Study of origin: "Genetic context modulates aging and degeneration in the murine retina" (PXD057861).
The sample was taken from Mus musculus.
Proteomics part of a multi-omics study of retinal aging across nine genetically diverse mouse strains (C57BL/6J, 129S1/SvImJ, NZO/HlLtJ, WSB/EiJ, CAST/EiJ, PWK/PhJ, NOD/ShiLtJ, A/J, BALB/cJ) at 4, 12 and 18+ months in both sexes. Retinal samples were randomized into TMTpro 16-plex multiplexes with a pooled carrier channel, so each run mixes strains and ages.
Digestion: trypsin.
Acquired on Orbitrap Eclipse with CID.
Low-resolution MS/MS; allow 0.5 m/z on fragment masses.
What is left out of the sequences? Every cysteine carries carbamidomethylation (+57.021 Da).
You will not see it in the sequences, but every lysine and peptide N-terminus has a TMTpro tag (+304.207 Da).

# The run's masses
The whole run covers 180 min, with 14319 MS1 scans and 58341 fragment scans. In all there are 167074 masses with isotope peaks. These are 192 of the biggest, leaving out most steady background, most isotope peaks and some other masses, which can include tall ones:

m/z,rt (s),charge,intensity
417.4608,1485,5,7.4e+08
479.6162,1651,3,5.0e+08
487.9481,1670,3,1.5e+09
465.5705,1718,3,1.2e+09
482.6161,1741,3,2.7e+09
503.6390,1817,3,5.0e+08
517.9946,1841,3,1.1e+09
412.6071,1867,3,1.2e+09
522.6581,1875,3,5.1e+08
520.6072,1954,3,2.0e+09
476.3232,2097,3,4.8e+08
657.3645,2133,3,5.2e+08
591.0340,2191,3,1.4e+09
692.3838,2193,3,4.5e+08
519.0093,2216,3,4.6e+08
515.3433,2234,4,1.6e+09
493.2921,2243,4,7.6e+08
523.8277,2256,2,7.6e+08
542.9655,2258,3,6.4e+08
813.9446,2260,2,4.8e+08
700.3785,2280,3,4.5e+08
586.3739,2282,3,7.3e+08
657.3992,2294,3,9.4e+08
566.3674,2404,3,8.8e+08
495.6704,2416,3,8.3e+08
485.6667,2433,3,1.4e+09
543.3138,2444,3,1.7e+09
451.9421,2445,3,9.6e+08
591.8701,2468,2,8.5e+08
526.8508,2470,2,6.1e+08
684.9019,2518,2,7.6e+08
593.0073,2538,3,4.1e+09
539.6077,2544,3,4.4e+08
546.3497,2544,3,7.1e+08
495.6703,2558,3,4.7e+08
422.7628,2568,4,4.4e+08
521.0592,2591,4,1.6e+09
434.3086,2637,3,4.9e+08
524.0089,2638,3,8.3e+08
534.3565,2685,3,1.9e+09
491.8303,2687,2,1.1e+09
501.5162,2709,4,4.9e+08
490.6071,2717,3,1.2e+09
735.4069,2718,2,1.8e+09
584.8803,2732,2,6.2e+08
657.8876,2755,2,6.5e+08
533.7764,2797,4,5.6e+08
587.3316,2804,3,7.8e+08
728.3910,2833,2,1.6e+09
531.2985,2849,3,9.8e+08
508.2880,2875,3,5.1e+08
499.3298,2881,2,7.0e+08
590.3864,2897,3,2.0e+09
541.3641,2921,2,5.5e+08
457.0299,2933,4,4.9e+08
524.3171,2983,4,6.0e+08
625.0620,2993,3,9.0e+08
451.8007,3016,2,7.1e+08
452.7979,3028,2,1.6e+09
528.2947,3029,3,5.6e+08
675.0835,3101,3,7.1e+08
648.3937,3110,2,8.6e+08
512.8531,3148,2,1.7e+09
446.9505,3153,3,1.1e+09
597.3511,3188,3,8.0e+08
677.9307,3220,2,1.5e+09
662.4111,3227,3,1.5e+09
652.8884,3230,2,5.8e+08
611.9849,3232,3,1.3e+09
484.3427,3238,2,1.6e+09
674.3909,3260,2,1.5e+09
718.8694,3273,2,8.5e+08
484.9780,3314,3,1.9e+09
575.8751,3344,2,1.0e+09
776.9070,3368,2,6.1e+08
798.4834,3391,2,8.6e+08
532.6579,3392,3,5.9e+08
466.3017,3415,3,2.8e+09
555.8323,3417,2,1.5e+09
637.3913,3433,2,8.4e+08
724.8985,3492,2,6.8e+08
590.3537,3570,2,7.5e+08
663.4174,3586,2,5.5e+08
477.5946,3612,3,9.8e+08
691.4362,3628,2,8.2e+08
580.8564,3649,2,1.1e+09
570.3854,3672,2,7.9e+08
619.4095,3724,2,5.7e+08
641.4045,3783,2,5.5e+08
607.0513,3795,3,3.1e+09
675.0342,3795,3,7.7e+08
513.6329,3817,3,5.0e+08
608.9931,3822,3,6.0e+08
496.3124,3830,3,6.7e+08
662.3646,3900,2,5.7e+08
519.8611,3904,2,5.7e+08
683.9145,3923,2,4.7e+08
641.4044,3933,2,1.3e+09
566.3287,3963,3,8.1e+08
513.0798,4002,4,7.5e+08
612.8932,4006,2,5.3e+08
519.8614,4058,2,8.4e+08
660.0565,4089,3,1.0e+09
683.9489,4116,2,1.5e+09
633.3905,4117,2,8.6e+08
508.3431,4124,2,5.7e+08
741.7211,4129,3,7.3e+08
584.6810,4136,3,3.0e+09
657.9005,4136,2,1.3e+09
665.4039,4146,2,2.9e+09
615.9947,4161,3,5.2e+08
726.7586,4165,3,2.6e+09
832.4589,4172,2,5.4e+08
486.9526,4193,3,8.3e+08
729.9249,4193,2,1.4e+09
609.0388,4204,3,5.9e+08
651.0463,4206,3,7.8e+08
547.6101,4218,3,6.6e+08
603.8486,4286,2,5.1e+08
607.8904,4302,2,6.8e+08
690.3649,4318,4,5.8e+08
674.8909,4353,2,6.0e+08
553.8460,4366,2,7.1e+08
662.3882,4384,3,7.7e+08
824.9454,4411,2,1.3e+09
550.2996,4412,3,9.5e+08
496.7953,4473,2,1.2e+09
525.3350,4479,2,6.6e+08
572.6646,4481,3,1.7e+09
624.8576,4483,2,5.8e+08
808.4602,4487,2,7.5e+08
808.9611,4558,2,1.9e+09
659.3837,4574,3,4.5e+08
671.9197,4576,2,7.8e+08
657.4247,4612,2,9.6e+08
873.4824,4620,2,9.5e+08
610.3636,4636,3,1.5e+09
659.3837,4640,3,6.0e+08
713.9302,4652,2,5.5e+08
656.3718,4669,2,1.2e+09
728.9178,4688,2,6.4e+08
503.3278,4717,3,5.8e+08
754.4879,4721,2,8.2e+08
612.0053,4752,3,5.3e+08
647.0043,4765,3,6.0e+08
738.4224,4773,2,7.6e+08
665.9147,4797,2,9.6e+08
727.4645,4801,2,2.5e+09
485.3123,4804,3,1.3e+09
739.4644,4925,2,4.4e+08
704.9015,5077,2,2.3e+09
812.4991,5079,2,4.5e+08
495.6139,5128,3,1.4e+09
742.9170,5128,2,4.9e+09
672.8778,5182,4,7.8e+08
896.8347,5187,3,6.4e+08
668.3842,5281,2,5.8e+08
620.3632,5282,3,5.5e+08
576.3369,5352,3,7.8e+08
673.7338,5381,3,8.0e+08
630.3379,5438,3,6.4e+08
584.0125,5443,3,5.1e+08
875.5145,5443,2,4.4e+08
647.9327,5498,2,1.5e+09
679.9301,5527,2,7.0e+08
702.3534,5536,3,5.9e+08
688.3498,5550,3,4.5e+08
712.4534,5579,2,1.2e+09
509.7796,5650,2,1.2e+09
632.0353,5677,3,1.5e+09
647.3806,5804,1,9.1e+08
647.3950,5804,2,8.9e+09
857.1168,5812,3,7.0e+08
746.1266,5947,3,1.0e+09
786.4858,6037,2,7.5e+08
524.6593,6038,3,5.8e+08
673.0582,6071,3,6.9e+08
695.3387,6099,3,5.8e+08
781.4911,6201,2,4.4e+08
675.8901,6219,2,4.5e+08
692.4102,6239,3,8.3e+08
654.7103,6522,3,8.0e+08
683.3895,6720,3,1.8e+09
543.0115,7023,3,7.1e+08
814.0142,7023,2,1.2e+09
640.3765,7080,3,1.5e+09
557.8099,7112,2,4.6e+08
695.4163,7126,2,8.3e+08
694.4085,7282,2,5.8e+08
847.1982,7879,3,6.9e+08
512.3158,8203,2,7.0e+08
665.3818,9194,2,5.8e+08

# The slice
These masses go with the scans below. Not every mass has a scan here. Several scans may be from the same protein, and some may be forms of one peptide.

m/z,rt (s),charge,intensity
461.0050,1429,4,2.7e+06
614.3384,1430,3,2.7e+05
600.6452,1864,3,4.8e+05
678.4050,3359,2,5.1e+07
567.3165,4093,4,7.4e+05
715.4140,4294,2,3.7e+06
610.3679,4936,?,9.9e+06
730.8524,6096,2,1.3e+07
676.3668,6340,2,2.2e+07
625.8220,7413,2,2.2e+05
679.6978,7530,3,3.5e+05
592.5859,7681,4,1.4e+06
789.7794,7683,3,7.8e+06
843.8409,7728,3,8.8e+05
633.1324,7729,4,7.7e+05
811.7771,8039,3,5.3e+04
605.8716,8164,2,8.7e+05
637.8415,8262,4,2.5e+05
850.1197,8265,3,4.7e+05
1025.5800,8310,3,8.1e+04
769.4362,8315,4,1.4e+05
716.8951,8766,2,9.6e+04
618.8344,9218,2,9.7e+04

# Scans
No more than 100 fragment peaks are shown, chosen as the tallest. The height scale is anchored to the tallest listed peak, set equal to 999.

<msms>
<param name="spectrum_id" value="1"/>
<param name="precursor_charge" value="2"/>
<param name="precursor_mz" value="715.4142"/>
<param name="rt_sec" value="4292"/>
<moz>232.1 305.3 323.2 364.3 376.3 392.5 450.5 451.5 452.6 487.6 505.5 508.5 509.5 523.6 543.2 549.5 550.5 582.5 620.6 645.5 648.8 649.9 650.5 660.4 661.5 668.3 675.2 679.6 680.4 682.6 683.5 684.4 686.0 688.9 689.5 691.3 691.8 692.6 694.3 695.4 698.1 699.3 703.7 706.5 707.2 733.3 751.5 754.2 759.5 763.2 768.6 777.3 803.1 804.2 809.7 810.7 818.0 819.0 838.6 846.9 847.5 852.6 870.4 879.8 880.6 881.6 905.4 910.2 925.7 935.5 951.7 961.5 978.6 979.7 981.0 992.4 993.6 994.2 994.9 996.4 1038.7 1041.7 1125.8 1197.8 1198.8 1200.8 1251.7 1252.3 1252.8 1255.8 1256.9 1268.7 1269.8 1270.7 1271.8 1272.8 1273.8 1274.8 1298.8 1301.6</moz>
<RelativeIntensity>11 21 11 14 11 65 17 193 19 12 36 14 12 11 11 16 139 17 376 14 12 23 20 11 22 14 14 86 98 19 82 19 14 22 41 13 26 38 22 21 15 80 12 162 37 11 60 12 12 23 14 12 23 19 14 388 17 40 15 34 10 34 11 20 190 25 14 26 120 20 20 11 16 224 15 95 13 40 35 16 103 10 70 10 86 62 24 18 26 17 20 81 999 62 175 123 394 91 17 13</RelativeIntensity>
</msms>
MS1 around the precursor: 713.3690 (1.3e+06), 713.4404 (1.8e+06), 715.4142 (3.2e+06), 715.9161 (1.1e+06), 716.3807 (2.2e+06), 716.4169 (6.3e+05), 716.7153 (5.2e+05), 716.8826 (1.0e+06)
Peak annotations: y1+ (451.5), y2+ (550.5), y3+ (679.6), y4+ (810.7), y5+ (925.7), y6+ (1038.7), b1+ (392.5), b2+ (505.5), b3+ (620.6), b4+ (751.5), b5+ (880.6), b6+ (979.7), a5+ (852.6), a6+ (951.7), parent-H2O++ (706.5), y1+ isotope (452.6), b5+ isotope (881.6)
Assignment: SLDMEVK (confidence 99%)
From: Endophilin-A1 (Sh3gl2, Q62420)

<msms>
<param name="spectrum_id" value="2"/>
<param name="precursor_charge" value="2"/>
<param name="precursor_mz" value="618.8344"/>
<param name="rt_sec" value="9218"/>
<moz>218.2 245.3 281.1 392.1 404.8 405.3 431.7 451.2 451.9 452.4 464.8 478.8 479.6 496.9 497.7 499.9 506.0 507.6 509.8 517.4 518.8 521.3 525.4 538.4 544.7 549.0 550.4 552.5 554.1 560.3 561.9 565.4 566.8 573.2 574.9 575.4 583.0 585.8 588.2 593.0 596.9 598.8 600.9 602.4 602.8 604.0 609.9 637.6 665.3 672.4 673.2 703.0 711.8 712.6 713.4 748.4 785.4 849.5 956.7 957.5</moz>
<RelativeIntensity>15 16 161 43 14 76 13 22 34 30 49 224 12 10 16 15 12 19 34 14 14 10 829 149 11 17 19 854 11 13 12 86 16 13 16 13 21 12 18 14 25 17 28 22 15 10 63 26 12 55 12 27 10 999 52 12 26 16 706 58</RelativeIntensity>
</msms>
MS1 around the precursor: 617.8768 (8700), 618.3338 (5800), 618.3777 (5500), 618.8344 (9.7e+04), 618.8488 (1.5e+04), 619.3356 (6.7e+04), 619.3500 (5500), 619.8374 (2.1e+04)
Peak annotations: y2+ (281.1), y4+ (525.4), y5+ (672.4), y6+ (785.4), b1+ (452.4), b2+ (565.4), b3+ (712.6), b5+ (956.7), parent-H2O++ (609.9), b5+ isotope (957.5)
Assignment: FLFPFFD (confidence 90%)
From: Aspartate aminotransferase, cytoplasmic (Got1, P05201)

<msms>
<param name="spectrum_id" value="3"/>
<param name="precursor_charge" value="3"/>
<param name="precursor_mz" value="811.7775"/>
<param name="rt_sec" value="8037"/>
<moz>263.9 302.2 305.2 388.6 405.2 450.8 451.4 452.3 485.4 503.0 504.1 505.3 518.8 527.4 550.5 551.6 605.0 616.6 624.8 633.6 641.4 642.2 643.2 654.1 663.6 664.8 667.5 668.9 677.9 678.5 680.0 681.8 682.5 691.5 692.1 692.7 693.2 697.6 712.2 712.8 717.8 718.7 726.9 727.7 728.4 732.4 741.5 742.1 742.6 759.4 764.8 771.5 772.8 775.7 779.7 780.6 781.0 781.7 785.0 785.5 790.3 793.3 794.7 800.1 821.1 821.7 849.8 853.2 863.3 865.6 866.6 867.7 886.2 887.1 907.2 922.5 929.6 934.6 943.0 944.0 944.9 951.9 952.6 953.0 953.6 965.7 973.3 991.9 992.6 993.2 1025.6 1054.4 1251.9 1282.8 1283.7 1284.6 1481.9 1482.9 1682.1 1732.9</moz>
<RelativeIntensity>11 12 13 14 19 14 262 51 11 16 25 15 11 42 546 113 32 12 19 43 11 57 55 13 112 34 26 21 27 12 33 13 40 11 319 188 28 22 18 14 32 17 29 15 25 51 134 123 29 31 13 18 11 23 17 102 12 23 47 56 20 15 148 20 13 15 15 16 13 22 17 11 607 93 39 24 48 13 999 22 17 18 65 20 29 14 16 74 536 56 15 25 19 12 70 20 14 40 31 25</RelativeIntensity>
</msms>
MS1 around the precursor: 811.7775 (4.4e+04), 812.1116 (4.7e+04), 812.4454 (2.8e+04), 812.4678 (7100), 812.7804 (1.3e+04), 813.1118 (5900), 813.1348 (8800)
Peak annotations: y1+ (451.4), y2+ (550.5), y3+ (663.6), y4+ (794.7), y5+ (865.6), y6+ (952.6), b4+ (667.5), b5+ (780.6), b10+ (1283.7), b11++ (692.1), b12++ (741.5), b13++ (785.0), b15++ (886.2), b16++ (943.0), y1+ isotope (452.3), y2+ isotope (551.6), b10+ isotope (1284.6)
Assignment: GGTFISDADDVVSAMIVK (confidence 99%)
From: Protein IWS1 homolog (Iws1, Q8C1D8)

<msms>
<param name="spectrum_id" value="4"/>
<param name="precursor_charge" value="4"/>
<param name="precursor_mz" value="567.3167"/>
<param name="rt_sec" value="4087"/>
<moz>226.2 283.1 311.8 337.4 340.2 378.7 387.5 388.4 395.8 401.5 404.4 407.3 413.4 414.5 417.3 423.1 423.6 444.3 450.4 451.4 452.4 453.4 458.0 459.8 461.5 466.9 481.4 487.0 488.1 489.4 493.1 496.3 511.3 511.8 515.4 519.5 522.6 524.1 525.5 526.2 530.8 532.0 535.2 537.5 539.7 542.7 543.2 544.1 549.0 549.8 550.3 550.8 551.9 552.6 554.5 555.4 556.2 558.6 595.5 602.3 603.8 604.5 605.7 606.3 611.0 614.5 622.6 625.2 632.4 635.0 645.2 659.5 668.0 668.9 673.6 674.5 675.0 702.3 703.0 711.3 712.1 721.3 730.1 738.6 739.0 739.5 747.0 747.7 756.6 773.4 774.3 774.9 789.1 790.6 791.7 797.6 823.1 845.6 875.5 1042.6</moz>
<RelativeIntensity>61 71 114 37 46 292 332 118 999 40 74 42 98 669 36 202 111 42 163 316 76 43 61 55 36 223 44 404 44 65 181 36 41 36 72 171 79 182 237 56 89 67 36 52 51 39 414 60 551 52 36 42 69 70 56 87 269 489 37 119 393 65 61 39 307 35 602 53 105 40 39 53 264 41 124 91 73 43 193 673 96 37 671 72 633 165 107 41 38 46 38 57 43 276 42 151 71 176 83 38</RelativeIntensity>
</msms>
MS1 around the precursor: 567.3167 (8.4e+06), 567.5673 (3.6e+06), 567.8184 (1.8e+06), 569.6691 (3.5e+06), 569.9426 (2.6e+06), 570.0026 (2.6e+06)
Peak annotations: y1+ (451.4), y3+ (622.6), y3++ (311.8), y5+ (790.6), y5++ (395.8), y7++ (524.1), y8++ (603.8), y9++ (668.0), y10++ (711.3), y11++ (747.0), y12++ (797.6), b2+ (489.4), b4+ (673.6), b6+ (845.6), b6++ (423.6), b8++ (530.8), b9++ (611.0), b11++ (739.0), b5-H2O+ (756.6), b11-H2O++ (730.1), a2+ (461.5), y1+ isotope (452.4), y5+ isotope (791.7)
Assignment: ALLATASQCQQPAGNK (confidence 99%)
From: Adenylyl cyclase-associated protein 1 (Cap1, P40124)

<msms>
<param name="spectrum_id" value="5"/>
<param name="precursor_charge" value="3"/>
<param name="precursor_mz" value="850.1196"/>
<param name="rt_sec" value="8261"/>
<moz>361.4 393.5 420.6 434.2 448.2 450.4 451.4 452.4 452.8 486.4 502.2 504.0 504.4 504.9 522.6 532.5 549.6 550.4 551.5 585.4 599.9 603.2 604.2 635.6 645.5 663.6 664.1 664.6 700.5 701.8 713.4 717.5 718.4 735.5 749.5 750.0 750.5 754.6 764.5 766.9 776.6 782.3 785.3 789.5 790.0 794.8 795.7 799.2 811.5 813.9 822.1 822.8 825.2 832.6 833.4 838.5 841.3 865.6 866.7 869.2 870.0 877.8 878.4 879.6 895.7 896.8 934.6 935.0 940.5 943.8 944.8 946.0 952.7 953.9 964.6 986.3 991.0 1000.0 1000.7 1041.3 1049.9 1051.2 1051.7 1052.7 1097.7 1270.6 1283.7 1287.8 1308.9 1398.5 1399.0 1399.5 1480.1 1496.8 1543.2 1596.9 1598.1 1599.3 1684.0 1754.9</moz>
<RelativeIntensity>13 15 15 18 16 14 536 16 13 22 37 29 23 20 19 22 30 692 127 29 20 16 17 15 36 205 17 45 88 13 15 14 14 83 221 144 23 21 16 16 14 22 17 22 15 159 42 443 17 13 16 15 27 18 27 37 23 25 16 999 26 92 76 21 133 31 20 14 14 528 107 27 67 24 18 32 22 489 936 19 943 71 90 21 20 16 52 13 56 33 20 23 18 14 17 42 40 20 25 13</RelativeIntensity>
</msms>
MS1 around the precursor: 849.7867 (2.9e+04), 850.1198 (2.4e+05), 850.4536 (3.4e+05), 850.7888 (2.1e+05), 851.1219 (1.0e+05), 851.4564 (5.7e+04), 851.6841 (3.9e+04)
Compared with scan 3, this peptide measures about 115.03 Da heavier. The peaks in common include scan 3's y1+, y2+, y3+, y4+, y5+ and y6+. Shifted by that mass, divided by the ion's charge: scan 3's b5+ to 895.7 (b6+ here), b11++ to 749.5 (b12++ here), b12++ to 799.2 (b13++ here), b15++ to 943.8 (b16++ here), b16++ to 1000.0 (b17++ here).
Peak annotations: y1+ (451.4), y2+ (550.4), y3+ (663.6), y4+ (794.8), y5+ (865.6), y6+ (952.7), y7+ (1051.7), b6+ (895.7), b8+ (1097.7), b10+ (1283.7), b12++ (749.5), b13+ (1596.9), b13++ (799.2), b14+ (1684.0), b15++ (877.8), b16++ (943.8), b17++ (1000.0), b18++ (1049.9), y2-H2O+ (532.5), y3-H2O+ (645.5), b15-H2O++ (869.2), y1+ isotope (452.4), y2+ isotope (551.5), y4+ isotope (795.7), y5+ isotope (866.7), b6+ isotope (896.8), y7+ isotope (1052.7)
Assignment: DGGTFISDADDVVSAMIVK (confidence 99%)
From: Protein IWS1 homolog (Iws1, Q8C1D8)

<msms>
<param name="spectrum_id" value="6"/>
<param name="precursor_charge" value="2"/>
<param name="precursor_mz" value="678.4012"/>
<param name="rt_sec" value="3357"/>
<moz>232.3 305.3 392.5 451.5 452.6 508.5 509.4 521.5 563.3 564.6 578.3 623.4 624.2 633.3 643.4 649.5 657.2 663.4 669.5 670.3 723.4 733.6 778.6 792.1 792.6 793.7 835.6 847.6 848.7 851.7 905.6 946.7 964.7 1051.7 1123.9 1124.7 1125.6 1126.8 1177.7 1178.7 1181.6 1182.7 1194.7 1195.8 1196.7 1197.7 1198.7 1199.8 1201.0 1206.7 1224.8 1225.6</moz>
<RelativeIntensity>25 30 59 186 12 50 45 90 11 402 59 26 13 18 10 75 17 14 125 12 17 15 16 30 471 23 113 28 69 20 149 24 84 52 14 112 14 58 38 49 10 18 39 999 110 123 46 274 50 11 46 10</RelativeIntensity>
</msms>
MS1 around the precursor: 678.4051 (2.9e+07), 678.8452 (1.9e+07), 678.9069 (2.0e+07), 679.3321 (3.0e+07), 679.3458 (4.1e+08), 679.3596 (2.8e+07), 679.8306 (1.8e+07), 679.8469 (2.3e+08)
Peak annotations: none
Assignment: none found

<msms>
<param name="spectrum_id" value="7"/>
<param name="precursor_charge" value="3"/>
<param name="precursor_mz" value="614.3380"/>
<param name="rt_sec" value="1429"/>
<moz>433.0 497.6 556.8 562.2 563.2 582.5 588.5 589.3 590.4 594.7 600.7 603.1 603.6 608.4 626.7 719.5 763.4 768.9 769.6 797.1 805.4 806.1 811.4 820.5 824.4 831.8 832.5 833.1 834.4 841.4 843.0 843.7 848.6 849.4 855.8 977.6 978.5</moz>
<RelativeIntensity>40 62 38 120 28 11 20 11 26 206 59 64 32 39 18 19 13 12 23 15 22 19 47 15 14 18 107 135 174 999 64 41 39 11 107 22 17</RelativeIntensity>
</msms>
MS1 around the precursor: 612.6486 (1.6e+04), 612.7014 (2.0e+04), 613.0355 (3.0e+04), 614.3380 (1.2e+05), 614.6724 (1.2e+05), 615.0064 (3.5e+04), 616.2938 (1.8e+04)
Peak annotations: y4++ (433.0), y5++ (497.6), y6++ (562.2), b2+ (590.4), b4+ (848.6), b5+ (977.6), b8++ (834.4), b5+ isotope (978.5)
Assignment: EREEEEQKR (confidence 95%)
From: U2 small nuclear ribonucleoprotein auxiliary factor 35 kDa subunit-related protein 2 (Zrsr2, Q62377)

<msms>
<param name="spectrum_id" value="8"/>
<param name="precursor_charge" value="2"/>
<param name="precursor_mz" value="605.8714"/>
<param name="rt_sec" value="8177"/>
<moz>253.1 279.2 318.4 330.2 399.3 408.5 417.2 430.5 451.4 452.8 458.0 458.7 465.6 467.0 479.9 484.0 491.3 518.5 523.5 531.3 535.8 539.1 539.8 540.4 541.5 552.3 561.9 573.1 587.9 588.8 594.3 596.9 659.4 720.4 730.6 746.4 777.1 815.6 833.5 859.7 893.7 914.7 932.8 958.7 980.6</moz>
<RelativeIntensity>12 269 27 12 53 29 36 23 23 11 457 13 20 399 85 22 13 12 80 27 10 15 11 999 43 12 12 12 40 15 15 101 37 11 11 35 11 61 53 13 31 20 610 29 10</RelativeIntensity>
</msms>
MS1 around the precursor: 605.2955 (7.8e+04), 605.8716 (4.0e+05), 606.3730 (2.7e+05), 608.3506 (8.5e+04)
Peak annotations: y2+ (279.2), b4+ (659.4), b5+ (746.4), b6+ (833.5), b7+ (932.8), b6-H2O+ (815.6), b7-H2O+ (914.7), parent-H2O++ (596.9)
Assignment: ALGISSVFL (confidence 98%)
From: Phakinin (Bfsp2, Q6NVD9)

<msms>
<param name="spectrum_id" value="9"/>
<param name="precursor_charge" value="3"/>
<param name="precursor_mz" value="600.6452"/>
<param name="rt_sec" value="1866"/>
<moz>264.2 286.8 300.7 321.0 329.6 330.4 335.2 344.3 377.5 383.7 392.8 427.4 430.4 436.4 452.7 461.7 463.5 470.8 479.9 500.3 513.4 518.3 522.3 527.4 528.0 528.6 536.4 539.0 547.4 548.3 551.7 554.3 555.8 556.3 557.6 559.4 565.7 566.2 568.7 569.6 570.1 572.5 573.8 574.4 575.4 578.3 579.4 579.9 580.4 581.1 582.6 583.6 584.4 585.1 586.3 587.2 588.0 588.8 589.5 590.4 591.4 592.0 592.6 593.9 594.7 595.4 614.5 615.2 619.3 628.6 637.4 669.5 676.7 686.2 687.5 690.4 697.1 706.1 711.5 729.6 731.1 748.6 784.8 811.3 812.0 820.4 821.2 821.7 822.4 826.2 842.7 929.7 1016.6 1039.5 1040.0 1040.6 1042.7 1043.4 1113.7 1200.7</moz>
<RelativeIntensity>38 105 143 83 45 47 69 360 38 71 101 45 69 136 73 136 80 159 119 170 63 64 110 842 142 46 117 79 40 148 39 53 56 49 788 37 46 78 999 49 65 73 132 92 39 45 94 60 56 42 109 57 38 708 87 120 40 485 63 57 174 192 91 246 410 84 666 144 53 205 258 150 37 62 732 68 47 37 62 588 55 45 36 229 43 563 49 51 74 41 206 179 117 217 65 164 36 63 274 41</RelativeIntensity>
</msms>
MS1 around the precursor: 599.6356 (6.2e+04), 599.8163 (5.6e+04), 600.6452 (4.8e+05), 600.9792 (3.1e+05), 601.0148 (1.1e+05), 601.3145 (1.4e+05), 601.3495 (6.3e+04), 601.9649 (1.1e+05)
Peak annotations: y4+ (430.4), y5+ (527.4), y6+ (614.5), y7+ (729.6), y8+ (842.7), y9+ (929.7), y10+ (1016.6), y11+ (1113.7), y11++ (557.6), y12+ (1200.7), b2+ (463.5), b4+ (687.5), b4++ (344.3), b5++ (392.8), b6++ (436.4), b7++ (479.9), b8++ (536.4), b9++ (593.9), b10++ (637.4), y12-H2O++ (592.0), b7-H2O++ (470.8), b9-H2O++ (585.1), b10-H2O++ (628.6), a3+ (572.5), y13++ or b4-H2O+ (669.5), parent-H2O+++ (594.7)
Assignment: GTHSPSSLDSPPASR (confidence 99%)
From: Phakinin (Bfsp2, Q6NVD9)

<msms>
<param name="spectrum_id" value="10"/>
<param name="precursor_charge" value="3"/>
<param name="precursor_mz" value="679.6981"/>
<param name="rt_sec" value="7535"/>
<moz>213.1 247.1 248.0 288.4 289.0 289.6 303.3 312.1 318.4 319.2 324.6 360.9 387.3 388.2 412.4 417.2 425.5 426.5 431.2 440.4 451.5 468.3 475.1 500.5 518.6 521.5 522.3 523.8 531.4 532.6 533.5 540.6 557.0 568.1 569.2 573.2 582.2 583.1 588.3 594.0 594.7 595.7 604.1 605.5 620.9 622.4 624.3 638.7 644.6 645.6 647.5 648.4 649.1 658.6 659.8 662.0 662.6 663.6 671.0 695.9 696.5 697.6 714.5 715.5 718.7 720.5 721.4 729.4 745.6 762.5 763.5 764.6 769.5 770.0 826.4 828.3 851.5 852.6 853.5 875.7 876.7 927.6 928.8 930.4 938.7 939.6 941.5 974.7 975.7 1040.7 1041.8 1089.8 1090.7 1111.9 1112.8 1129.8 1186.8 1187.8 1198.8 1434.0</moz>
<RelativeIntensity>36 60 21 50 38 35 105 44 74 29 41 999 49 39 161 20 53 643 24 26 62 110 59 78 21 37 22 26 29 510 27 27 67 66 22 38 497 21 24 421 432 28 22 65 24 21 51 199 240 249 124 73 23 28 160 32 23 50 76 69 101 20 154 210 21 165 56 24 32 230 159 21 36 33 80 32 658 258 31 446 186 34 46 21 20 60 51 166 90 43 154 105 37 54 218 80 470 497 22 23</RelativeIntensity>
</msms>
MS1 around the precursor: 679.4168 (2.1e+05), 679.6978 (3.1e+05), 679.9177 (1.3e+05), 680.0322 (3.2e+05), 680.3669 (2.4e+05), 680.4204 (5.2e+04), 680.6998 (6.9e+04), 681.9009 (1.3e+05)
Peak annotations: y2+ (288.4), y3+ (387.3), y4+ (500.5), y5+ (647.5), y6+ (762.5), y8+ (974.7), y9+ (1089.8), y10+ (1186.8), y10++ (594.0), y11++ (659.8), b1+ (468.3), b2+ (605.5), b2++ (303.3), b3+ (720.5), b3++ (360.9), b4+ (851.5), b4++ (426.5), b6++ (532.6), b7++ (582.2), b8++ (638.7), b9++ (695.9), b10++ (769.5), a1+ (440.4), b12++ or y7+ (875.7), b3+ isotope (721.4), b4+ isotope (852.6), y8+ isotope (975.7), y9+ isotope (1090.7)
Assignment: YHDMPDVIDFLVLR (confidence 99%)
From: PH-interacting protein (Phip, Q8VDD9) (or a close relative)

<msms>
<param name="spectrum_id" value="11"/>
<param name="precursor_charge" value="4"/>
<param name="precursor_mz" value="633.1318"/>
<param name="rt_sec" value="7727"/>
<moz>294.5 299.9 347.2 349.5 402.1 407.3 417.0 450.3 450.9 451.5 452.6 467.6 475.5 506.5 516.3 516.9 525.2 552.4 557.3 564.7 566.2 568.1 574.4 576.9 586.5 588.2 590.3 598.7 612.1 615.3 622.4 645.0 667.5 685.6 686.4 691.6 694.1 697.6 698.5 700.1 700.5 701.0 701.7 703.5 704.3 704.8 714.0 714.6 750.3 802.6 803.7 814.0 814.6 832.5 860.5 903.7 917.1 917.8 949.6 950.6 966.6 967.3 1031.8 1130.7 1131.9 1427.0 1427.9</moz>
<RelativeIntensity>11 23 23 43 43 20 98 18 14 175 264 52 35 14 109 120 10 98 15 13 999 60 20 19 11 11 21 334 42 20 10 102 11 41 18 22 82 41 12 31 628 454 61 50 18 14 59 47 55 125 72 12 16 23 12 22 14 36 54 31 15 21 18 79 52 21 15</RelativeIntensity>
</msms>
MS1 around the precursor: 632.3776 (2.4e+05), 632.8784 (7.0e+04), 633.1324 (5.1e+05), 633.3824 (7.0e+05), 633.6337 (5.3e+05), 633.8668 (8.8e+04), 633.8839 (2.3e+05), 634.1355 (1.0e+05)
Peak annotations: y1+ (451.5), y2+ (598.7), y2++ (299.9), y3+ (697.6), y3++ (349.5), y7++ (552.4), y10++ (700.5), y11++ (750.3), b4+ (685.6), b5+ (832.5), b5++ (417.0), b6+ (903.7), b6++ (452.6), b7++ (516.3), b8+ (1130.7), b8++ (566.2), b11+ (1427.0), b11++ (714.0), b4+ isotope (686.4), y3+ isotope (698.5), b8+ isotope (1131.9), b11+ isotope (1427.9)
Assignment: PPSVFAQVPQAPPVLVFK (confidence 99%)
From: Aspartate aminotransferase, cytoplasmic (Got1, P05201)

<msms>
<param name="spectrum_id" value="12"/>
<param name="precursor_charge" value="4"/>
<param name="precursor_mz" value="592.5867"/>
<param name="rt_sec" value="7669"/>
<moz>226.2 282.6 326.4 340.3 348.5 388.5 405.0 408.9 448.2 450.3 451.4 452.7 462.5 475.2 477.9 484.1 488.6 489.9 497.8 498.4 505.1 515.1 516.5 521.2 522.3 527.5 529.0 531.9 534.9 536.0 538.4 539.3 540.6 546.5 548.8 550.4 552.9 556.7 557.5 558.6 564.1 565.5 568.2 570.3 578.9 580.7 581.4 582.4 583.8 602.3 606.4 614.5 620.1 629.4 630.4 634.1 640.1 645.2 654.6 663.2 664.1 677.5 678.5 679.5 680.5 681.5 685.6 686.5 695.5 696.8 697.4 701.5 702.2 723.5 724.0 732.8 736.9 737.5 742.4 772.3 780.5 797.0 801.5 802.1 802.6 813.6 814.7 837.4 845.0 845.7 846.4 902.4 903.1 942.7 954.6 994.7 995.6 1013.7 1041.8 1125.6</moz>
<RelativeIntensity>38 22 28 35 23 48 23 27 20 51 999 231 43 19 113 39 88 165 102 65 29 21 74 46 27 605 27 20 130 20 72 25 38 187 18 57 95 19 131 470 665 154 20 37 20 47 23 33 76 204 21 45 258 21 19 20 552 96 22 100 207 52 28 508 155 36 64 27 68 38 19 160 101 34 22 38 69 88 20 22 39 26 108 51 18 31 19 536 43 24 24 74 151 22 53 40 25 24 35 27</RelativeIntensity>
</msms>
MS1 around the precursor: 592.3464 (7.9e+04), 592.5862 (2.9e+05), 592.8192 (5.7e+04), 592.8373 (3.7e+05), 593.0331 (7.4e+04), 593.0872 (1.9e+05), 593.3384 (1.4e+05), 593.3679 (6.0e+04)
Peak annotations: y1+ (451.4), y3+ (695.5), b3+ (516.5), b4+ (679.5), b8++ (552.9), b10++ (645.2), b11++ (701.5), b13++ (801.5), b14++ (837.4), y2-H2O+ (546.5), b3-H2O+ (498.4), b7++ or a3+ (488.6), b4+ isotope (680.5)
Assignment: GPGYPQAEALLAEAMLK (confidence 99%)
From: Endophilin-A1 (Sh3gl2, Q62420)

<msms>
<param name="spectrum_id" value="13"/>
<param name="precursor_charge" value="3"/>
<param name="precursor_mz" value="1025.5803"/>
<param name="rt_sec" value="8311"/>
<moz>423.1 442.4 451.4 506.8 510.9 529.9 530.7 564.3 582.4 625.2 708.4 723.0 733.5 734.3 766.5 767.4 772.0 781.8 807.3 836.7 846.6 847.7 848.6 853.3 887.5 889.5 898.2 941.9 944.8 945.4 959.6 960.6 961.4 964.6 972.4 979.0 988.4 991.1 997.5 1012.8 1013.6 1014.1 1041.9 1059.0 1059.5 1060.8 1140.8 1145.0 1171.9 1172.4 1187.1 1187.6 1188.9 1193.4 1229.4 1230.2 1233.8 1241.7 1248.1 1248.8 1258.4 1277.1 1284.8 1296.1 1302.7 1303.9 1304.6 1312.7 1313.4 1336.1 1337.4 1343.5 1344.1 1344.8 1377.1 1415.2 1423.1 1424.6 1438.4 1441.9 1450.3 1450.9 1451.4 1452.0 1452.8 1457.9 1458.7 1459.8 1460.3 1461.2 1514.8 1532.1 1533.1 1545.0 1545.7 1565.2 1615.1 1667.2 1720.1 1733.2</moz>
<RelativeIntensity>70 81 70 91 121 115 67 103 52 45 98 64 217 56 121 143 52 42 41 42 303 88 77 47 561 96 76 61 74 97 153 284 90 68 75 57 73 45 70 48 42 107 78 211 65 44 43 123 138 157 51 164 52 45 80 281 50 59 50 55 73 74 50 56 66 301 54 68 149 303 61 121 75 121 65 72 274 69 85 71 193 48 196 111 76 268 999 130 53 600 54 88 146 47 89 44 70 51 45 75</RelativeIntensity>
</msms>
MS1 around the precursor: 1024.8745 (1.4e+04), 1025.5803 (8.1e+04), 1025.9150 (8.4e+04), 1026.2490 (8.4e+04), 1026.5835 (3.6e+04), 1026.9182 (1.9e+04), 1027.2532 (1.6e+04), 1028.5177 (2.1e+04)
Peak annotations: y1+ (451.4), y3+ (1012.8), y3++ (506.8), y4++ (564.3), y8+ (1532.1), y8++ (766.5), y10++ (887.5), y11++ (944.8), y15++ (1171.9), y16++ (1229.4), b4+ (733.5), b5+ (846.6), b6+ (959.6), b7++ (529.9), b8+ (1187.6), b9+ (1302.7), b10++ (708.4), b18++ (1312.7), b9-H2O+ (1284.8), b18-H2O++ (1303.9), b5+ isotope (847.7)
Assignment: TVLDLIVEDLQSTSEDKEK (confidence 99%)
From: Protein virilizer homolog (Virma, A2AIV2)

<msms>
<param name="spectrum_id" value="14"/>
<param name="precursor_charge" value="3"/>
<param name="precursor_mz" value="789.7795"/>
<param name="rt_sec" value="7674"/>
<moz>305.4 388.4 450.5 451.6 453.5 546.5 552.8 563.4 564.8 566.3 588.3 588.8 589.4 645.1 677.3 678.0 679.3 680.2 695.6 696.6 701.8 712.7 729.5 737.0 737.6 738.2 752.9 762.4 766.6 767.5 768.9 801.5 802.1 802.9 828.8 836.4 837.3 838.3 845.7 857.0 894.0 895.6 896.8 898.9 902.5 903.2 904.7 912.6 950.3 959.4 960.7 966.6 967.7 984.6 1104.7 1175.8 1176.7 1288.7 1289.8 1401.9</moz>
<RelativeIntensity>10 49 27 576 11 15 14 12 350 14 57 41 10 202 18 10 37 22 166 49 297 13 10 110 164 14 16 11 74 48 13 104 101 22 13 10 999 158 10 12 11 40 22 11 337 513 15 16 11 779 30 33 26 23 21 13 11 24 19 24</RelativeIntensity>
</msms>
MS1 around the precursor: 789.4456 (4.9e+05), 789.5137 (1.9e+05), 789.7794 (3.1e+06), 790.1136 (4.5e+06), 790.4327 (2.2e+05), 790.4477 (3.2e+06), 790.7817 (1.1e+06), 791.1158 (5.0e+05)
Same neutral mass as scan 12, in a different charge state and at about the same time. The peaks in common include that scan's b4+, b10++, b11++, b13++, b14++, y1+ and y3+.
Peak annotations: y1+ (451.6), y2+ (564.8), y3+ (695.6), y4+ (766.6), y5+ (895.6), y6+ (966.6), b4+ (679.3), b8+ (1104.7), b10+ (1288.7), b10++ (645.1), b11+ (1401.9), b11++ (701.8), b12++ (737.0), b13++ (801.5), b14++ (837.3), b15++ (902.5), b16++ (959.4), y3+ isotope (696.6), y5+ isotope (896.8), b10+ isotope (1289.8)
Assignment: GPGYPQAEALLAEAMLK (confidence 99%)
From: Endophilin-A1 (Sh3gl2, Q62420)

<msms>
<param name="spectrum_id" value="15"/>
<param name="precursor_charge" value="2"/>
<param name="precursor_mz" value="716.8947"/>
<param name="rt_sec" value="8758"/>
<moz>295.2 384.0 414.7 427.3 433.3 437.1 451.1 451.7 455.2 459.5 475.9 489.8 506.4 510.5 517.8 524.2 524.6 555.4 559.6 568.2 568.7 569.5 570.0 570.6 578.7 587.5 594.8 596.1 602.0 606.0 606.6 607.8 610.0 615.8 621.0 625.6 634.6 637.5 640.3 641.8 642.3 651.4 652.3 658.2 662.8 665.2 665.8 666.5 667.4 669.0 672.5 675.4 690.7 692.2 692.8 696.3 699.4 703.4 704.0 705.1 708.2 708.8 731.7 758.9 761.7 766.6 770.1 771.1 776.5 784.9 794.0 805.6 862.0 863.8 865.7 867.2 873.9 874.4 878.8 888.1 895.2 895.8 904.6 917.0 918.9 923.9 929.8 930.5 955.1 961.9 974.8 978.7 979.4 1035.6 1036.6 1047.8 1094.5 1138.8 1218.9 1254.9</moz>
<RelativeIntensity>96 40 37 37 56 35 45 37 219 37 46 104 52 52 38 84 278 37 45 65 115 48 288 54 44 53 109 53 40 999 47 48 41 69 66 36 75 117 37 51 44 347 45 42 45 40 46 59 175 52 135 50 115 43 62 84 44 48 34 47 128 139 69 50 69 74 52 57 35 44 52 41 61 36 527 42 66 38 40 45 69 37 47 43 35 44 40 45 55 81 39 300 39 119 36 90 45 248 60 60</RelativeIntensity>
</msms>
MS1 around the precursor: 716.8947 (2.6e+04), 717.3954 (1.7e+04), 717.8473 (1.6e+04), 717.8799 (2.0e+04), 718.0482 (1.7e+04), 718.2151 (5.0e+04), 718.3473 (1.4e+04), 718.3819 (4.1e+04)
Peak annotations: y2+ (295.2), y3+ (455.2), y5+ (667.4), b2+ (506.4), b4+ (766.6), b5+ (865.7), b6+ (978.7), b7+ (1138.8), parent-H2O++ (708.2)
Assignment: SNFLVLCYL (confidence 98%)
From: Prolyl endopeptidase (Prep, Q9QUR6)

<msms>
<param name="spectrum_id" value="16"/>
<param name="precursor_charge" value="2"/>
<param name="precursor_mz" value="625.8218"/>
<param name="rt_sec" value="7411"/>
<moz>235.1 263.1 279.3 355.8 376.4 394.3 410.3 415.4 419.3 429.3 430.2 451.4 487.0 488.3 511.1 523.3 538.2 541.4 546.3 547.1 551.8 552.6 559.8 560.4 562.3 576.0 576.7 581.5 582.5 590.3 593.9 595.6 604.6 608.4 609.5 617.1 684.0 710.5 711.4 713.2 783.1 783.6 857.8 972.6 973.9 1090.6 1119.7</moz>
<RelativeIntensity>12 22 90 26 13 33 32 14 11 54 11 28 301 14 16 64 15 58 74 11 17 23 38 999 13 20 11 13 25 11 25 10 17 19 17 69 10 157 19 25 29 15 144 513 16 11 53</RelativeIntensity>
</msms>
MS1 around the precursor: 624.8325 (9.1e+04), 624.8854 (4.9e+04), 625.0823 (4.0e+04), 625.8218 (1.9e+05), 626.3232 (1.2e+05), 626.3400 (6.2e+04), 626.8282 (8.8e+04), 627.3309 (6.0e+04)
Peak annotations: y2+ (279.3), y3+ (394.3), y4+ (541.4), b2+ (582.5), b3+ (710.5), b4+ (857.8), b5+ (972.6), b6+ (1119.7), y4-H2O+ (523.3), parent-H2O++ (617.1), b3+ isotope (711.4)
Assignment: NYQFDFL (confidence 99%)
From: Splicing factor 3A subunit 1 (Sf3a1, Q8K4Z5)

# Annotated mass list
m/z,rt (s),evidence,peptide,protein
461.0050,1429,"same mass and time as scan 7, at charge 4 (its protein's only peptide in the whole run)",EREEEEQKR,Zrsr2 (rests on one peptide)
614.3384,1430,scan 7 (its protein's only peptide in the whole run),EREEEEQKR,Zrsr2 (rests on one peptide)
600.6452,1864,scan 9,GTHSPSSLDSPPASR,Bfsp2
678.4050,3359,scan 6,no label,-
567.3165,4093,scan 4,ALLATASQCQQPAGNK,Cap1
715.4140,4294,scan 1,SLDMEVK,Sh3gl2
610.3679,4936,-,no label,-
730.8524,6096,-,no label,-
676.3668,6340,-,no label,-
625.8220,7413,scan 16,NYQFDFL,Sf3a1
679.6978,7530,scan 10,YHDMPDVIDFLVLR,Phip (or a close relative)
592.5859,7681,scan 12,GPGYPQAEALLAEAMLK,Sh3gl2
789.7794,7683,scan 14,GPGYPQAEALLAEAMLK,Sh3gl2
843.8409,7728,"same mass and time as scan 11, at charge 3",PPSVFAQVPQAPPVLVFK,Got1
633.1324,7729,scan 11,PPSVFAQVPQAPPVLVFK,Got1
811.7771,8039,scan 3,GGTFISDADDVVSAMIVK,Iws1
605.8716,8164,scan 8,ALGISSVFL,Bfsp2
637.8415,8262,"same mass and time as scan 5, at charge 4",DGGTFISDADDVVSAMIVK,Iws1
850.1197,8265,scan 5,DGGTFISDADDVVSAMIVK,Iws1
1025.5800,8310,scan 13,TVLDLIVEDLQSTSEDKEK,Virma
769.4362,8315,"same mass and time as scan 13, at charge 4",TVLDLIVEDLQSTSEDKEK,Virma
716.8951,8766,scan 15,SNFLVLCYL,Prep
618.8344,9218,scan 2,FLFPFFD,Got1

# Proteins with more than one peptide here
- Scans 1, 12 and 14: 2 peptides of Endophilin-A1 (Sh3gl2, Q62420). These scans cover residues 83-99 and 130-136 of its 352 residues.
- Scans 2 and 11: 2 peptides of Aspartate aminotransferase, cytoplasmic (Got1, P05201). These scans cover residues 3-20 and 217-223 of its 413 residues.
- Scans 3 and 5: 2 peptides of Protein IWS1 homolog (Iws1, Q8C1D8). These scans cover residues 495-513 of its 766 residues.
- Scans 8 and 9: 2 peptides of Phakinin (Bfsp2, Q6NVD9). These scans cover residues 30-44 and 78-86 of its 416 residues.